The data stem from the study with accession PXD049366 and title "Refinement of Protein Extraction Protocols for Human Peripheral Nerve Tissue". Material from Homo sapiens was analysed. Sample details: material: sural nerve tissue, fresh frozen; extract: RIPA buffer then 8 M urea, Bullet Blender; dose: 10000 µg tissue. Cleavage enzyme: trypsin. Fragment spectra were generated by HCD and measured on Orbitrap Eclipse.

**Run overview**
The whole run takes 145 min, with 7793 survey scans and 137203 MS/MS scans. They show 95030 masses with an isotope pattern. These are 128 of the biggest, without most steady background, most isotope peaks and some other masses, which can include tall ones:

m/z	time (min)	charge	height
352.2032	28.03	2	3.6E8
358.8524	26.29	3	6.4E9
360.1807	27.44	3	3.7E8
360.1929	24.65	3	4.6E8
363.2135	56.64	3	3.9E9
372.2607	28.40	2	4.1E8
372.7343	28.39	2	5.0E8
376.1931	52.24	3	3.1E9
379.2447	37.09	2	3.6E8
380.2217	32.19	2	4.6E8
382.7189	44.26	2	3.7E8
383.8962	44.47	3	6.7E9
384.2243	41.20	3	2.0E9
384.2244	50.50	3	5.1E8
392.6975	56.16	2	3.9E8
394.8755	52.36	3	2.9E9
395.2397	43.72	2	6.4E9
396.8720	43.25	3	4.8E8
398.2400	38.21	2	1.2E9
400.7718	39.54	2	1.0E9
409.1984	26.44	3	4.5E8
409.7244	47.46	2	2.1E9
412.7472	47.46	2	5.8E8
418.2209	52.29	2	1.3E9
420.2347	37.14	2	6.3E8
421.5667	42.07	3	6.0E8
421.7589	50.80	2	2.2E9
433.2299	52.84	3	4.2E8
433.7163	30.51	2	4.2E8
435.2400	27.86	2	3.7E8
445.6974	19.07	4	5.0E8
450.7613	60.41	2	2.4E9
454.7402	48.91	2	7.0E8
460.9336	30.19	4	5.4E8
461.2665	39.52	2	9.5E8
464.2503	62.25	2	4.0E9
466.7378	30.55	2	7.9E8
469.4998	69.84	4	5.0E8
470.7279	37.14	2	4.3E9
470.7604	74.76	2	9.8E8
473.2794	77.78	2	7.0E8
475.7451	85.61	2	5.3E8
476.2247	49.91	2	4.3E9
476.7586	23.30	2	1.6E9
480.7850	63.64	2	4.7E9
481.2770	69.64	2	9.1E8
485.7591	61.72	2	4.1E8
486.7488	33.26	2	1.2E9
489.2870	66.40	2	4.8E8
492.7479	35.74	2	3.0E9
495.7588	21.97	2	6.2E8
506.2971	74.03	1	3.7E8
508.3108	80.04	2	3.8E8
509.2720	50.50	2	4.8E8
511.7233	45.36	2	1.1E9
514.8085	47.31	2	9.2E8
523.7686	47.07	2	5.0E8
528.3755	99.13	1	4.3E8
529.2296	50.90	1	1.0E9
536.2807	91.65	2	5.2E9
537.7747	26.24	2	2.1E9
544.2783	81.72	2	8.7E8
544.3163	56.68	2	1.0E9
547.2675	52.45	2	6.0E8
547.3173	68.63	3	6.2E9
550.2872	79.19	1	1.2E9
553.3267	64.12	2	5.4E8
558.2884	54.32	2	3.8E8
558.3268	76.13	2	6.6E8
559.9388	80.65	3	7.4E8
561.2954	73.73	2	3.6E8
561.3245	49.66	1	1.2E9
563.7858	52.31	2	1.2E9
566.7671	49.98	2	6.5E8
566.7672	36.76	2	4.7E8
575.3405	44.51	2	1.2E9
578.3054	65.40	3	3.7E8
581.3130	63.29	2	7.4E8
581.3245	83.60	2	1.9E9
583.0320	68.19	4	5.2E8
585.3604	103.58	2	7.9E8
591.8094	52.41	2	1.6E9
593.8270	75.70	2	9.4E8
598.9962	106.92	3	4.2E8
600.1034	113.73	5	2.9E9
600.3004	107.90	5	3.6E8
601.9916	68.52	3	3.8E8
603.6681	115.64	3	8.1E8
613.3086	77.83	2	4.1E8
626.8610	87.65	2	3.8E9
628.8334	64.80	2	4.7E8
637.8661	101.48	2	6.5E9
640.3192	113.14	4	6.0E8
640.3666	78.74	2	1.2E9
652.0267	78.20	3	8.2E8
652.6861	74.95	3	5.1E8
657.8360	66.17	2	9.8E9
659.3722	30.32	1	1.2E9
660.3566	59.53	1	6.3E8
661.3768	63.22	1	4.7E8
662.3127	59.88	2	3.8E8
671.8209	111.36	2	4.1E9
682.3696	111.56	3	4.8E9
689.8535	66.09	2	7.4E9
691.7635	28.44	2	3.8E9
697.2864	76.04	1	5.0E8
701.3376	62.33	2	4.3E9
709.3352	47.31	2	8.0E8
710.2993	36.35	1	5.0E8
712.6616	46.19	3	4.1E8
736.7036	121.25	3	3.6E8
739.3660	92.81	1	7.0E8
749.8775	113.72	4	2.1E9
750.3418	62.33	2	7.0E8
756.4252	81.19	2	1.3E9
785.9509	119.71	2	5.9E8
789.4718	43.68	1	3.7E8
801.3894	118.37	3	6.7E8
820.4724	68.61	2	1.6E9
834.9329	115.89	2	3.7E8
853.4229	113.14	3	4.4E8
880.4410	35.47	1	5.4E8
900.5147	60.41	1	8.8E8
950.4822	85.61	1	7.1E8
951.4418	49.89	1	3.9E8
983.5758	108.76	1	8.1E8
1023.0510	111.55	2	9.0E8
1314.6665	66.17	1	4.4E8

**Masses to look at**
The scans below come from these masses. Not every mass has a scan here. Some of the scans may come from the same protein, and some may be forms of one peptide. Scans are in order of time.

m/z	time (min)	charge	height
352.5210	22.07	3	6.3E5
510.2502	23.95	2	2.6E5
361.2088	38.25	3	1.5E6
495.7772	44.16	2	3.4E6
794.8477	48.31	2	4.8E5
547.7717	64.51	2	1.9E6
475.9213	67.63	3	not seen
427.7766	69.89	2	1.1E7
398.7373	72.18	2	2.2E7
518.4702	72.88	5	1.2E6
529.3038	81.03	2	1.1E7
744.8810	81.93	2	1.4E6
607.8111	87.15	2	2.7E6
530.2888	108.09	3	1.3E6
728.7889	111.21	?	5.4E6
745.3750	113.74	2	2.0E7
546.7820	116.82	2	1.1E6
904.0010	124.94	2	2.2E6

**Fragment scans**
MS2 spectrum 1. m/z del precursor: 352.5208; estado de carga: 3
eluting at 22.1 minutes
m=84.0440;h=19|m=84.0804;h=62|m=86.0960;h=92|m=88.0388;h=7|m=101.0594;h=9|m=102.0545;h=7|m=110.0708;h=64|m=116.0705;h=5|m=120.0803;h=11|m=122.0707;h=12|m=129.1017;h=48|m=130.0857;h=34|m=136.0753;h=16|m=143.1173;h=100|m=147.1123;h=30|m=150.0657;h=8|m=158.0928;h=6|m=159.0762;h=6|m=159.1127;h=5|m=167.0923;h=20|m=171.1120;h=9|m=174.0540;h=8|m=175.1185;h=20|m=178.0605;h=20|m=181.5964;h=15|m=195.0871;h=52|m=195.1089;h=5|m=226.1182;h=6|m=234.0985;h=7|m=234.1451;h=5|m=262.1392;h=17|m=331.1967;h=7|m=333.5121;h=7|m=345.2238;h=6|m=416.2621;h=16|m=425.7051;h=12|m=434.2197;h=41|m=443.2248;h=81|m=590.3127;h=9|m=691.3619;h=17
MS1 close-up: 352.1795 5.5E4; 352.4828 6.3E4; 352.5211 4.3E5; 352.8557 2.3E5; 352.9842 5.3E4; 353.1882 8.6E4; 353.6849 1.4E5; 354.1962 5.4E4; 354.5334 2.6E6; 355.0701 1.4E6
Best match: GLGHTGGTLDK (near certain, 99%)
Labelled peaks: 84.0804: imm. K-NH3, 86.0960: imm. L/I, 88.0388: imm. D, 110.0708: imm. H, 129.1017: y(1)-H2O, 130.0857: y(1)-NH3, 143.1173: a(2), 147.1123: y(1), 159.0762: TG internal, 167.0923: GH-CO internal, 171.1120: b(2), 195.0871: GH internal, 262.1392: y(2), 333.5121: y(10) 3+, 434.2197: y(9)-H2O 2+, 443.2248: y(9) 2+, 590.3127: y(6), 691.3619: y(7)

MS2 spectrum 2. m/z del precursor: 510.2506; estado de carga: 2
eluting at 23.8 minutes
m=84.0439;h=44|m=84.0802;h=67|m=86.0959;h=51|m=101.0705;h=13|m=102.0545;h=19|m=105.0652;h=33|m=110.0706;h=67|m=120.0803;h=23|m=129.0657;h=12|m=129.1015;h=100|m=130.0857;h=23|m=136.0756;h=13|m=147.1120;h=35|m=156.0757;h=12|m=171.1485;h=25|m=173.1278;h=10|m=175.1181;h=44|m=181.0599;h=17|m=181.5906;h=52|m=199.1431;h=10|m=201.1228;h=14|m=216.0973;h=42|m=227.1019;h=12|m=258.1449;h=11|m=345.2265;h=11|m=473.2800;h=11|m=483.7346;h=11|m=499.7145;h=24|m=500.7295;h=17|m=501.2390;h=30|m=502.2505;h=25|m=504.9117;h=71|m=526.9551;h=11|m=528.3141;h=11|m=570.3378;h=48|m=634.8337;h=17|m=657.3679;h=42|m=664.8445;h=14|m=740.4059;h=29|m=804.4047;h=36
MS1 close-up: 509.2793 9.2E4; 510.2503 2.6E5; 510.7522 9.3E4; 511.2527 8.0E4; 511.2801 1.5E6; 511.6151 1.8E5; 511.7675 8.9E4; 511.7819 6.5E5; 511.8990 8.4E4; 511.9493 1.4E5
Best match: SQM[+15.9949]SPQGLR (near certain, 99%)
Labelled peaks: 84.0439: imm. Q-NH3, 86.0959: imm. L/I, 101.0705: imm. Q, 175.1181: y(1), 216.0973: b(2), 345.2265: y(3), 473.2800: y(4), 501.2390: p-H2O 2+, 570.3378: y(5), 657.3679: y(6), 740.4059: y(7)-CH4SO, 804.4047: y(7)

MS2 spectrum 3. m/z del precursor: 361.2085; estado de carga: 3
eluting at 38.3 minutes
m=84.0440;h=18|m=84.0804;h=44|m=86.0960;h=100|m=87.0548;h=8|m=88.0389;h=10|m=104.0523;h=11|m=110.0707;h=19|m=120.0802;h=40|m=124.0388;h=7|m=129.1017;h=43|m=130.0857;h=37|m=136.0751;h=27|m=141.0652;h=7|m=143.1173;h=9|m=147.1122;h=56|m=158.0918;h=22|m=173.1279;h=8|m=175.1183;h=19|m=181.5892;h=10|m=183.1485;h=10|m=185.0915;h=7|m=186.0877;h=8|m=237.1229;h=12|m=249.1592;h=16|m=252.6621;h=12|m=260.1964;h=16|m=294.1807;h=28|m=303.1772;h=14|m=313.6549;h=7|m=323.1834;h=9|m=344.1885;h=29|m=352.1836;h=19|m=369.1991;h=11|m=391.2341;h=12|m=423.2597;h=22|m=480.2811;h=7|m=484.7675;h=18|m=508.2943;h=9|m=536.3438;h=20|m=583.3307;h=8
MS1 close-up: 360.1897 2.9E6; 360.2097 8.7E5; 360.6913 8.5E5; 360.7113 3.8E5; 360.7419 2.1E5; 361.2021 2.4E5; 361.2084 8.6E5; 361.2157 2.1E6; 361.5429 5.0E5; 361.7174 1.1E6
Best match: ISGIQTIGHR (toss-up, 50%); else something unlisted (toss-up, 50%)
Labelled peaks: 84.0440: imm. Q-NH3, 86.0960: imm. L/I, 110.0707: imm. H, 158.0918: y(1)-NH3, 173.1279: a(2), 175.1183: y(1), 369.1991: y(3), 484.7675: y(9) 2+, 583.3307: y(5)

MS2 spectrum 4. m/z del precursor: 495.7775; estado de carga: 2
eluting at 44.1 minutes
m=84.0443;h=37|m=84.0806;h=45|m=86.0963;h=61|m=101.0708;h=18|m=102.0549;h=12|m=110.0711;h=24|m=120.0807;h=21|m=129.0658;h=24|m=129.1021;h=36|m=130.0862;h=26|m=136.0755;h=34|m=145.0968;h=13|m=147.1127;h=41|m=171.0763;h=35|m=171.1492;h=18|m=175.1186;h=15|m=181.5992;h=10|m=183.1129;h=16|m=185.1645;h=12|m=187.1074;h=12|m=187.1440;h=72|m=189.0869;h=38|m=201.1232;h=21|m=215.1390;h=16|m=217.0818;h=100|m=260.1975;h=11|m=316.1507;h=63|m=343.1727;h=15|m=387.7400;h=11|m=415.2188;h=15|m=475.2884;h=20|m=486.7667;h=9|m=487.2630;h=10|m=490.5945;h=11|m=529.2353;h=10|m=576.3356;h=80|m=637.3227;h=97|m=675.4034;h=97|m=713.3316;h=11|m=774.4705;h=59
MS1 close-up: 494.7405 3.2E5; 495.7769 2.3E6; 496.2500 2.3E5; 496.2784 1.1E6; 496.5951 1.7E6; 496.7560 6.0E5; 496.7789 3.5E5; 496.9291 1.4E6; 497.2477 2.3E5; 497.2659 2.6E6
Best match: TDVVTTNLK (near certain, 99%)
Labelled peaks: 84.0806: imm. K-NH3, 86.0963: imm. L/I, 129.1021: y(1)-H2O, 130.0862: y(1)-NH3, 147.1127: y(1), 183.1129: VT-H2O internal, 189.0869: a(2), 201.1232: VT internal, 217.0818: b(2), 260.1975: y(2), 316.1507: b(3), 387.7400: y(7) 2+, 415.2188: b(4), 475.2884: y(4), 486.7667: p-H2O 2+, 487.2630: p-NH3 2+, 576.3356: y(5), 675.4034: y(6), 774.4705: y(7)

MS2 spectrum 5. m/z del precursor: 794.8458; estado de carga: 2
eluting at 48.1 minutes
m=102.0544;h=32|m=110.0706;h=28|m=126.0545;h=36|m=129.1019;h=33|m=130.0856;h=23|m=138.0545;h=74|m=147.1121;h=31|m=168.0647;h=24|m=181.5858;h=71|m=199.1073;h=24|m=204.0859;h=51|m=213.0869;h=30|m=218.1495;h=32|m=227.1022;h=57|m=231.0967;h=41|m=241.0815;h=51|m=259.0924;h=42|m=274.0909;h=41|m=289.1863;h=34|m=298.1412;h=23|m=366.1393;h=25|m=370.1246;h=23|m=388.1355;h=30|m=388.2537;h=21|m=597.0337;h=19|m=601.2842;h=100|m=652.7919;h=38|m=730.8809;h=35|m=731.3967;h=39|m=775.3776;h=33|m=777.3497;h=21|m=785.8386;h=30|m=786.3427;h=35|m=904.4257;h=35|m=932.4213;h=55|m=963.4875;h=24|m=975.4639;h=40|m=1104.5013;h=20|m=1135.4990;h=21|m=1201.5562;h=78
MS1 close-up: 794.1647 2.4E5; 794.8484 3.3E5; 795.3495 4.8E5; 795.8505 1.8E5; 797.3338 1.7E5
Best match: EEEPEAEEEEVAAK (near certain, 99%)
Labelled peaks: 102.0544: a(1), 129.1019: y(1)-H2O, 130.0856: y(1)-NH3, 147.1121: y(1), 199.1073: EP-CO internal, 218.1495: y(2), 227.1022: EP internal, 231.0967: a(2), 241.0815: b(2)-H2O, 259.0924: b(2), 289.1863: y(3), 298.1412: PEA internal, 370.1246: b(3)-H2O, 388.1355: b(3), 388.2537: y(4), 601.2842: y(11) 2+, 775.3776: y(7), 785.8386: p-H2O 2+, 786.3427: p-NH3 2+, 904.4257: y(8), 975.4639: y(9), 1104.5013: y(10), 1201.5562: y(11)

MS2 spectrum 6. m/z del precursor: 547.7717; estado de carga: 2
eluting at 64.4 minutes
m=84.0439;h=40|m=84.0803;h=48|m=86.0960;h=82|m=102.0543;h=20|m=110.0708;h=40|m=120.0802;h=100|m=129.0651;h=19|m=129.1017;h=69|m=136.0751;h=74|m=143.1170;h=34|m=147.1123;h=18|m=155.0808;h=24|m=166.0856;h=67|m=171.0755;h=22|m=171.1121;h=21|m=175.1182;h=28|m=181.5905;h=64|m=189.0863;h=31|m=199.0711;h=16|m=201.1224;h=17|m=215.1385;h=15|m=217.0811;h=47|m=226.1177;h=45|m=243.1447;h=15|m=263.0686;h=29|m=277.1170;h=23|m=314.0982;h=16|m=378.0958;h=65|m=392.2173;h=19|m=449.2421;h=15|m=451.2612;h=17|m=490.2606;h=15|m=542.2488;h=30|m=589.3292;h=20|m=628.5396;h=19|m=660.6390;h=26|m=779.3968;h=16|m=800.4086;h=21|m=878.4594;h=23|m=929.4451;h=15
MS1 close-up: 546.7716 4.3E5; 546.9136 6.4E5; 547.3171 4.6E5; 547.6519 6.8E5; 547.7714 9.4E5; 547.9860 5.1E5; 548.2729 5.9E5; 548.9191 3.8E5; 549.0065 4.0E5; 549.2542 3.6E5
Best match: TDVNKIEEF (near certain, 98%)
Labelled peaks: 84.0439: imm. E-H2O, 84.0803: imm. K-NH3, 86.0960: imm. L/I, 102.0543: imm. E, 120.0802: imm. F, 166.0856: y(1), 189.0863: a(2), 199.0711: b(2)-H2O, 217.0811: b(2), 277.1170: y(2)-H2O, 779.3968: y(6), 800.4086: b(7), 878.4594: y(7), 929.4451: b(8)

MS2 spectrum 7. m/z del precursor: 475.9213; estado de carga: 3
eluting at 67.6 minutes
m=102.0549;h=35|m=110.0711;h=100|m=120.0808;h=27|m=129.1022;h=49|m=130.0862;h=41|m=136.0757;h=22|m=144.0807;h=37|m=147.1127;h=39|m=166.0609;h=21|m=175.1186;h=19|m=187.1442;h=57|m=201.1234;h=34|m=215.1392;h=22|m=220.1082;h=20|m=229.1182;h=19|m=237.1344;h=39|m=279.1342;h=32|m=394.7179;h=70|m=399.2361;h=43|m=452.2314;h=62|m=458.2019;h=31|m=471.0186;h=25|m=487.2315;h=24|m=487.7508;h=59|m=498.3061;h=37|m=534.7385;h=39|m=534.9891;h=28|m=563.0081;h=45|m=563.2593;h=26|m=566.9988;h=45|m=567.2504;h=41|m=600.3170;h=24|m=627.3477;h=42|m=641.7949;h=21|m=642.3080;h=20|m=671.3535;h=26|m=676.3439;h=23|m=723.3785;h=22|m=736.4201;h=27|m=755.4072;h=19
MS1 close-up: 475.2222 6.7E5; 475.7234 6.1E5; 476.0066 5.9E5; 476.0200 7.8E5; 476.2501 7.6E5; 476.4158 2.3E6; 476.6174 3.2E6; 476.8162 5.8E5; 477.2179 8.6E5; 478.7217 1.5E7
Best match: RIEVEQALAHPY (near certain, 99%)
Labelled peaks: 102.0549: imm. E, 110.0711: imm. H, 136.0757: imm. Y, 279.1342: y(2), 399.2361: b(3), 487.2315: y(4), 498.3061: b(4), 600.3170: y(5), 627.3477: b(5), 671.3535: y(6), 755.4072: b(6)

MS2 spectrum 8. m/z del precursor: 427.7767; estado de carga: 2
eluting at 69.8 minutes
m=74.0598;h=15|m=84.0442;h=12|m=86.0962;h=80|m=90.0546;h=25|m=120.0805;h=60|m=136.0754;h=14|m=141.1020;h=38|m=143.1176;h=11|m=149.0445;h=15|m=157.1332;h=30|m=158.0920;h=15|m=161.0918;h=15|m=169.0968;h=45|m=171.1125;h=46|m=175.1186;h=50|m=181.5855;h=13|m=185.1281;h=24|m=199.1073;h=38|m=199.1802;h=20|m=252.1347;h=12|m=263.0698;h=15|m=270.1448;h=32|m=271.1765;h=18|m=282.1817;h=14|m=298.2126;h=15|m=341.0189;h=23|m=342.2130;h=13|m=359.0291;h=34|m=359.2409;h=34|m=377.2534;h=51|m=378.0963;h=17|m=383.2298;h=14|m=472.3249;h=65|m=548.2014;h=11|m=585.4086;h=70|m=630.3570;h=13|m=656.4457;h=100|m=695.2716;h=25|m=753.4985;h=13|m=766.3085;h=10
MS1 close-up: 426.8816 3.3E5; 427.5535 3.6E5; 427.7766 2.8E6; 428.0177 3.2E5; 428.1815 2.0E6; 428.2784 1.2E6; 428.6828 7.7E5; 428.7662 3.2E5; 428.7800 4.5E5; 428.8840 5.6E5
Best match: TPALIALR (near certain, 99%)
Labelled peaks: 74.0598: a(1), 86.0962: imm. L/I, 141.1020: PA-CO internal, 157.1332: AL-CO internal, 158.0920: y(1)-NH3, 169.0968: PA internal, 171.1125: a(2), 175.1186: y(1), 185.1281: AL internal, 199.1073: b(2), 252.1347: b(3)-H2O, 270.1448: b(3), 271.1765: y(2)-NH3, 282.1817: PAL internal, 298.2126: ALI internal, 342.2130: y(3)-NH3, 359.2409: y(3), 377.2534: y(7) 2+, 383.2298: b(4), 472.3249: y(4), 585.4086: y(5), 656.4457: y(6), 753.4985: y(7)

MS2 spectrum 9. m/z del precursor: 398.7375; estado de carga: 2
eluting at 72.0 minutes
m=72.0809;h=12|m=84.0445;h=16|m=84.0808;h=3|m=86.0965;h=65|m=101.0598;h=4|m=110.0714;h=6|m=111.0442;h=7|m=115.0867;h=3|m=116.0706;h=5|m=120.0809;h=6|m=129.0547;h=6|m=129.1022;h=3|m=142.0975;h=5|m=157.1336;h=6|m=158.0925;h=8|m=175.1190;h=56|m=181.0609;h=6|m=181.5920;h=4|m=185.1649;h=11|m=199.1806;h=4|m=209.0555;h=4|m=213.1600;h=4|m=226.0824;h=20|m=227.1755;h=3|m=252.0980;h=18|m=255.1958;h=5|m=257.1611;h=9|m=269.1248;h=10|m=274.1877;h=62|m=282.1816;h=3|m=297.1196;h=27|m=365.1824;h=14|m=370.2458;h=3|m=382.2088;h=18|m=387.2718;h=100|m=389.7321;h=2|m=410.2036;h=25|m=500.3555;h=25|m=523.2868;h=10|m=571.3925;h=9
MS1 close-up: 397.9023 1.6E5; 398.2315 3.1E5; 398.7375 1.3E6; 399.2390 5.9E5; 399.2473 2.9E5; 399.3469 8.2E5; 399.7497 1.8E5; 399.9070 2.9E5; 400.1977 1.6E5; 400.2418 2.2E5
Best match: QPSPLVR (toss-up, 60%); else something unlisted (toss-up, 40%)
Labelled peaks: 72.0809: imm. V, 84.0445: imm. Q-NH3, 86.0965: imm. L/I, 158.0925: y(1)-NH3, 175.1190: y(1), 185.1649: LV-CO internal, 213.1600: LV internal, 257.1611: y(2)-NH3, 274.1877: y(2), 370.2458: y(3)-NH3, 382.2088: a(4), 387.2718: y(3), 389.7321: p-H2O 2+, 410.2036: b(4), 523.2868: b(5)

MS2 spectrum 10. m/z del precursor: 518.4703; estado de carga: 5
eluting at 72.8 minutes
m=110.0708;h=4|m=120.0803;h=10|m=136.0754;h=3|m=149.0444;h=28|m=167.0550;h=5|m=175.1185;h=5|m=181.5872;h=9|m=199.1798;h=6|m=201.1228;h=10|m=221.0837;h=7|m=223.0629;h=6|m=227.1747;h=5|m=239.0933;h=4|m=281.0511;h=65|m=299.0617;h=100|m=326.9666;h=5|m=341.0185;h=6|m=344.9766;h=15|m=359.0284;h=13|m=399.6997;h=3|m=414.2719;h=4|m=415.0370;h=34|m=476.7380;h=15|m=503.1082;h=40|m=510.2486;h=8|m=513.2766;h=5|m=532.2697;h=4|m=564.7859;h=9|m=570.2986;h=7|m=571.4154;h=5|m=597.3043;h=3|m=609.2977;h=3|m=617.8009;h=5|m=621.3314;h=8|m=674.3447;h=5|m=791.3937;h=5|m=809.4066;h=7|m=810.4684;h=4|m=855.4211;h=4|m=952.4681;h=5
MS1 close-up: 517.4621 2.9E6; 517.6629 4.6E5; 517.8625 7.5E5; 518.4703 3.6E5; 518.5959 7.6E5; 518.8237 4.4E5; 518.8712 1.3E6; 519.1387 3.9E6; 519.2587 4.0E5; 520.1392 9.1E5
Best match: FGAHLGQPHSTTIIIRDPDELDR (toss-up, 60%); else something unlisted (toss-up, 40%)
Labelled peaks: 110.0708: imm. H, 120.0803: imm. F, 175.1185: y(1), 532.2697: y(4), 564.7859: y(9) 2+, 617.8009: b(12) 2+, 621.3314: y(10) 2+, 674.3447: b(13) 2+

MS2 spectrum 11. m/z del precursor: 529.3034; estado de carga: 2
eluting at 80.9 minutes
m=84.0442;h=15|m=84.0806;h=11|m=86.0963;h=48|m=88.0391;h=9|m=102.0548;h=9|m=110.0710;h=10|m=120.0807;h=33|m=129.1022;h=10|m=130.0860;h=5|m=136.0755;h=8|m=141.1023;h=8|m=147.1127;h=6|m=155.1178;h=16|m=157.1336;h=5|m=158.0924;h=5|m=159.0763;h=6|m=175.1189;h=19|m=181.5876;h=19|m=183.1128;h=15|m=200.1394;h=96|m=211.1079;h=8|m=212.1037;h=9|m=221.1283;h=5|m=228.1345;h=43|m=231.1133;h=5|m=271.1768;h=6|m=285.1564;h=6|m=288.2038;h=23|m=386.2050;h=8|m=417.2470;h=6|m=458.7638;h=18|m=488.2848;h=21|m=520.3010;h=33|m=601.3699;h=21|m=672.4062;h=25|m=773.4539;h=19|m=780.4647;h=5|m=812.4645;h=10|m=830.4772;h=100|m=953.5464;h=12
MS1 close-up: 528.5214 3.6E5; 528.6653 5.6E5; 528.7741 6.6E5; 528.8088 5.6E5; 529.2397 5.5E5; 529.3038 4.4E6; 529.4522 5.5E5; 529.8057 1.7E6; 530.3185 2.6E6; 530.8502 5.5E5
Best match: NLGTALAELR (near certain, 99%)
Labelled peaks: 84.0442: imm. E-H2O, 86.0963: imm. L/I, 102.0548: imm. E, 158.0924: y(1)-NH3, 159.0763: GT internal, 175.1189: y(1), 200.1394: a(2), 211.1079: b(2)-NH3, 228.1345: b(2), 271.1768: y(2)-NH3, 285.1564: b(3), 288.2038: y(2), 386.2050: b(4), 417.2470: y(3), 488.2848: y(4), 520.3010: p-H2O 2+, 601.3699: y(5), 672.4062: y(6), 773.4539: y(7), 812.4645: y(8)-H2O, 830.4772: y(8)

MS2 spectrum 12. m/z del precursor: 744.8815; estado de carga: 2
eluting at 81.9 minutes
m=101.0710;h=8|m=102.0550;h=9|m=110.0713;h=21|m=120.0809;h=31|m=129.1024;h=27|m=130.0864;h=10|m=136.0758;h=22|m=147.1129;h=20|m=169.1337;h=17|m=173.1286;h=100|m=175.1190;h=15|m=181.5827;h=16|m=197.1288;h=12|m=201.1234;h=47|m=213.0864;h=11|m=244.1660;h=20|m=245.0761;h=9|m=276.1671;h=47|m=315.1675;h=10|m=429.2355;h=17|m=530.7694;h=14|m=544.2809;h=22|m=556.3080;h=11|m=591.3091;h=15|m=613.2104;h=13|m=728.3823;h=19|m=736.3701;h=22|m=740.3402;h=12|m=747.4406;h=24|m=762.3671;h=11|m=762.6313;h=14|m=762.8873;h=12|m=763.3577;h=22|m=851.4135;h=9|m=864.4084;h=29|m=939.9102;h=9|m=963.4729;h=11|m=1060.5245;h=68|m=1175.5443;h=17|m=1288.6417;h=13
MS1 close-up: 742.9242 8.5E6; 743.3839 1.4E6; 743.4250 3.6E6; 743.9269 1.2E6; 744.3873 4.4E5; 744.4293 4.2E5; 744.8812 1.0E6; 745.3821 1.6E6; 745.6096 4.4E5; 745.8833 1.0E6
Best match: TVLDPVTGDLSDTR (near certain, 99%)
Labelled peaks: 169.1337: PV-CO internal, 173.1286: a(2), 175.1190: y(1), 197.1288: PV internal, 201.1234: b(2), 213.0864: DP internal, 276.1671: y(2), 429.2355: b(4), 530.7694: y(10) 2+, 591.3091: y(5), 736.3701: p-NH3 2+, 763.3577: y(7), 864.4084: y(8), 963.4729: y(9), 1060.5245: y(10), 1175.5443: y(11), 1288.6417: y(12)

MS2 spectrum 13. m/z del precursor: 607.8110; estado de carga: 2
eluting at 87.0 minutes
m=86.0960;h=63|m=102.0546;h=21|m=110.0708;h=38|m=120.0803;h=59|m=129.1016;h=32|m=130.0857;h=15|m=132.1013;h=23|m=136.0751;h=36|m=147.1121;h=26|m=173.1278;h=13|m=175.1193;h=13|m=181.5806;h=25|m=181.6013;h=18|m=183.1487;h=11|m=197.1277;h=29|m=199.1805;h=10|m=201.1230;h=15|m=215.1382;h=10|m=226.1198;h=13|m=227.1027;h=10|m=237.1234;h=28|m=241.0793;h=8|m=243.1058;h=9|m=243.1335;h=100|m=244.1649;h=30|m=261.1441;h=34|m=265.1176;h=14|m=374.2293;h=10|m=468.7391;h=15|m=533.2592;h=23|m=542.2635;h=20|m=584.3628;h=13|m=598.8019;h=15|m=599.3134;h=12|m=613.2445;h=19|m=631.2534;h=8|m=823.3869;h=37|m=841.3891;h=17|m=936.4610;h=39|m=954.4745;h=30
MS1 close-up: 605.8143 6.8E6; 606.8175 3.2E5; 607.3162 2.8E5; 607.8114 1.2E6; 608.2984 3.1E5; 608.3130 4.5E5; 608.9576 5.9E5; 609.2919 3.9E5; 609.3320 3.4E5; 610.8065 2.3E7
Best match: EEDKEPLIEL (likely, 80%); else something unlisted (long shot, 20%)
Labelled peaks: 86.0960: imm. L/I, 102.0546: a(1), 132.1013: y(1), 227.1027: EP internal, 241.0793: b(2)-H2O, 243.1335: y(2)-H2O, 261.1441: y(2), 374.2293: y(3), 468.7391: b(8)-H2O 2+, 533.2592: b(9)-H2O 2+, 542.2635: b(9) 2+, 584.3628: y(5), 598.8019: p-H2O 2+, 613.2445: b(5)-H2O, 631.2534: b(5), 823.3869: b(7)-H2O, 841.3891: b(7), 936.4610: b(8)-H2O, 954.4745: b(8)

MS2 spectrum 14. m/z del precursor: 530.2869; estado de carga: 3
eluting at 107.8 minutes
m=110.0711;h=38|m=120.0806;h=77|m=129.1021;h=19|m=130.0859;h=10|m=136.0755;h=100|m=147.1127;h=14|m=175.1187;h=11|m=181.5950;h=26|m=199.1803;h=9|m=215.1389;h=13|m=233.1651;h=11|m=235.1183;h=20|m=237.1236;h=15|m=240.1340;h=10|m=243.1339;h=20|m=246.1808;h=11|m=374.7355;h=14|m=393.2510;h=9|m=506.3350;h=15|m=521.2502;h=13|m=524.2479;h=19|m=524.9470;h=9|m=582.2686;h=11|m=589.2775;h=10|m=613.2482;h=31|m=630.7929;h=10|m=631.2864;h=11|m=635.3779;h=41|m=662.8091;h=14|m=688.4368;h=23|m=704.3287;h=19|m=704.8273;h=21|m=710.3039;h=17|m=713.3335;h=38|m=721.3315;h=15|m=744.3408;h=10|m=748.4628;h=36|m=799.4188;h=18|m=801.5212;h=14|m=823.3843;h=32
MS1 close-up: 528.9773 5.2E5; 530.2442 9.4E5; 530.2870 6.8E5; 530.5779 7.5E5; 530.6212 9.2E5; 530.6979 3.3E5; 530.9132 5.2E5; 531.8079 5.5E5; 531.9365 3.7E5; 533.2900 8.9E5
Best match: EEDKEPLIELFVK (near certain, 99%)
Labelled peaks: 120.0806: imm. F, 129.1021: y(1)-H2O, 130.0859: y(1)-NH3, 147.1127: y(1), 246.1808: y(2), 374.7355: y(6) 2+, 393.2510: y(3), 506.3350: y(4), 613.2482: b(5)-H2O, 635.3779: y(5), 710.3039: b(6)-H2O, 748.4628: y(6), 823.3843: b(7)-H2O

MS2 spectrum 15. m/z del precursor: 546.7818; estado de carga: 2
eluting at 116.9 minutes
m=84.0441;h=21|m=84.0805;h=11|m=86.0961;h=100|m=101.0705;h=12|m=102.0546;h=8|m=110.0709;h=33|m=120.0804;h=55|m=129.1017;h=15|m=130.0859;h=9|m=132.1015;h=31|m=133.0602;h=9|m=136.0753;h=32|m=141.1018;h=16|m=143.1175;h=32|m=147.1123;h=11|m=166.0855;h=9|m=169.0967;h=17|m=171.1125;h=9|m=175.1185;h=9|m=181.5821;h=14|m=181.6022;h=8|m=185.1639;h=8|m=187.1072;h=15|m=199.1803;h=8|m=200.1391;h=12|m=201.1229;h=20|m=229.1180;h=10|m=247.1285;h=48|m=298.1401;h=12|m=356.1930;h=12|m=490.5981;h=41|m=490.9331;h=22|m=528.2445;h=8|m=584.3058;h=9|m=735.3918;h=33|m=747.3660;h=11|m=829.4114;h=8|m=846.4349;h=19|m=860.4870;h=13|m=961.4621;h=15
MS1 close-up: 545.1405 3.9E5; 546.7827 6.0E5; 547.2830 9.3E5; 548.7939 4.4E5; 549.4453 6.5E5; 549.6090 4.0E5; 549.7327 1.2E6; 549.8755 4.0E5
Best match: NLQLDYVDL (near certain, 99%)
Labelled peaks: 84.0441: imm. Q-NH3, 86.0961: imm. L/I, 101.0705: imm. Q, 132.1015: y(1), 136.0753: imm. Y, 200.1391: a(2), 229.1180: y(2)-H2O, 247.1285: y(2), 356.1930: b(3), 584.3058: b(5), 747.3660: b(6), 829.4114: b(7)-NH3, 846.4349: b(7), 961.4621: b(8)

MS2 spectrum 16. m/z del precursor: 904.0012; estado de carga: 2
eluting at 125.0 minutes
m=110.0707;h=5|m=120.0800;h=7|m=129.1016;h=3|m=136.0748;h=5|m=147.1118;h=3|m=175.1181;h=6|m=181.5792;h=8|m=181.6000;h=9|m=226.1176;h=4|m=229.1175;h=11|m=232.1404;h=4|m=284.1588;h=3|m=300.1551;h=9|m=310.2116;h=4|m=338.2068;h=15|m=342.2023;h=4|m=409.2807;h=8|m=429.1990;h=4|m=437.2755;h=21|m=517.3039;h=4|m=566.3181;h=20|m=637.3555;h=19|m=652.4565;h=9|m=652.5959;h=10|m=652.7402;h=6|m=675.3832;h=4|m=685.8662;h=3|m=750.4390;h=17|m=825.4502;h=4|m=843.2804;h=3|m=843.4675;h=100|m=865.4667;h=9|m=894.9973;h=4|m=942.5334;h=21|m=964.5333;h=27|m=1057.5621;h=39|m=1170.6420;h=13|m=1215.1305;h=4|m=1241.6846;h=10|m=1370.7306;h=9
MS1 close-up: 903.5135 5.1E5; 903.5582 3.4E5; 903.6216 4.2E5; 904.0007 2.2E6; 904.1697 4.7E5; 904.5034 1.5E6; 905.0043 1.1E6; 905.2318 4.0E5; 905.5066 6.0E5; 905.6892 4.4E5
Best match: [-17.0265]-QLLVEAIDVPAGTATLGR (near certain, 99%)
Labelled peaks: 175.1181: y(1), 226.1176: PAG internal, 229.1175: VE internal, 232.1404: y(2), 300.1551: VEA internal, 310.2116: a(3), 338.2068: b(3), 342.2023: LVE internal, 409.2807: a(4), 429.1990: EAID internal, 437.2755: b(4), 517.3039: y(5), 566.3181: b(5), 637.3555: b(6), 675.3832: y(7), 685.8662: y(14) 2+, 750.4390: b(7), 825.4502: y(9)-H2O, 843.4675: y(9), 865.4667: b(8), 894.9973: p-H2O 2+, 942.5334: y(10), 964.5333: b(9), 1057.5621: y(11), 1170.6420: y(12), 1241.6846: y(13), 1370.7306: y(14)

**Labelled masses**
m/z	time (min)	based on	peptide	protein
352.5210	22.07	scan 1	GLGHTGGTLDK	TYMP
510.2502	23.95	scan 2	SQM[+15.9949]SPQGLR	ITGB4
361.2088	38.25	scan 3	ISGIQTIGHR (uncertain)	SF3B3, if the peptide is right
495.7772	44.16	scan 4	TDVVTTNLK	VAPA (or a close relative)
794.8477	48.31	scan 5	EEEPEAEEEEVAAK	NEFM
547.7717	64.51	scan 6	TDVNKIEEF	CLIC4 (or a close relative)
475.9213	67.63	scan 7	RIEVEQALAHPY	MAPK1
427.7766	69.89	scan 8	TPALIALR	AKR1C1 (or a close relative)
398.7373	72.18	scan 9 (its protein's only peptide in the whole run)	QPSPLVR (uncertain)	NEO1, if the peptide is right (rests on one peptide)
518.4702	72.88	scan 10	FGAHLGQPHSTTIIIRDPDELDR (uncertain)	ITGB4, if the peptide is right
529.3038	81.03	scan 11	NLGTALAELR	TLN1
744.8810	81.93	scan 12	TVLDPVTGDLSDTR	SF3B3
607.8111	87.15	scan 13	EEDKEPLIEL (uncertain)	CLIC4, if the peptide is right
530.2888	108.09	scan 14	EEDKEPLIELFVK	CLIC4
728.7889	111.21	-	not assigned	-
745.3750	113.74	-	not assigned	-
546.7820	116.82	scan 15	NLQLDYVDL	AKR1C1 (or a close relative)
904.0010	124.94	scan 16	[-17.0265]-QLLVEAIDVPAGTATLGR	ITGB4

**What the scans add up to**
- Scans 2 and 16: 2 peptides of Integrin beta-4 (ITGB4, P16144). These scans cover residues 99-107 and 959-976 of its 1822 residues. Scan 10 may belong here too.
- Scans 6 and 14: 2 peptides of Chloride intracellular channel protein 4 (CLIC4, Q9Y696). These scans cover residues 12-24 and 86-94 of its 253 residues. 1 of the peptides could also come from a close relative. Scan 13 may belong here too.
- Scans 8 and 15: 2 peptides of Aldo-keto reductase family 1 member C1 (AKR1C1, Q04828). These scans cover residues 105-113 and 251-258 of its 323 residues. Each could also come from a close relative.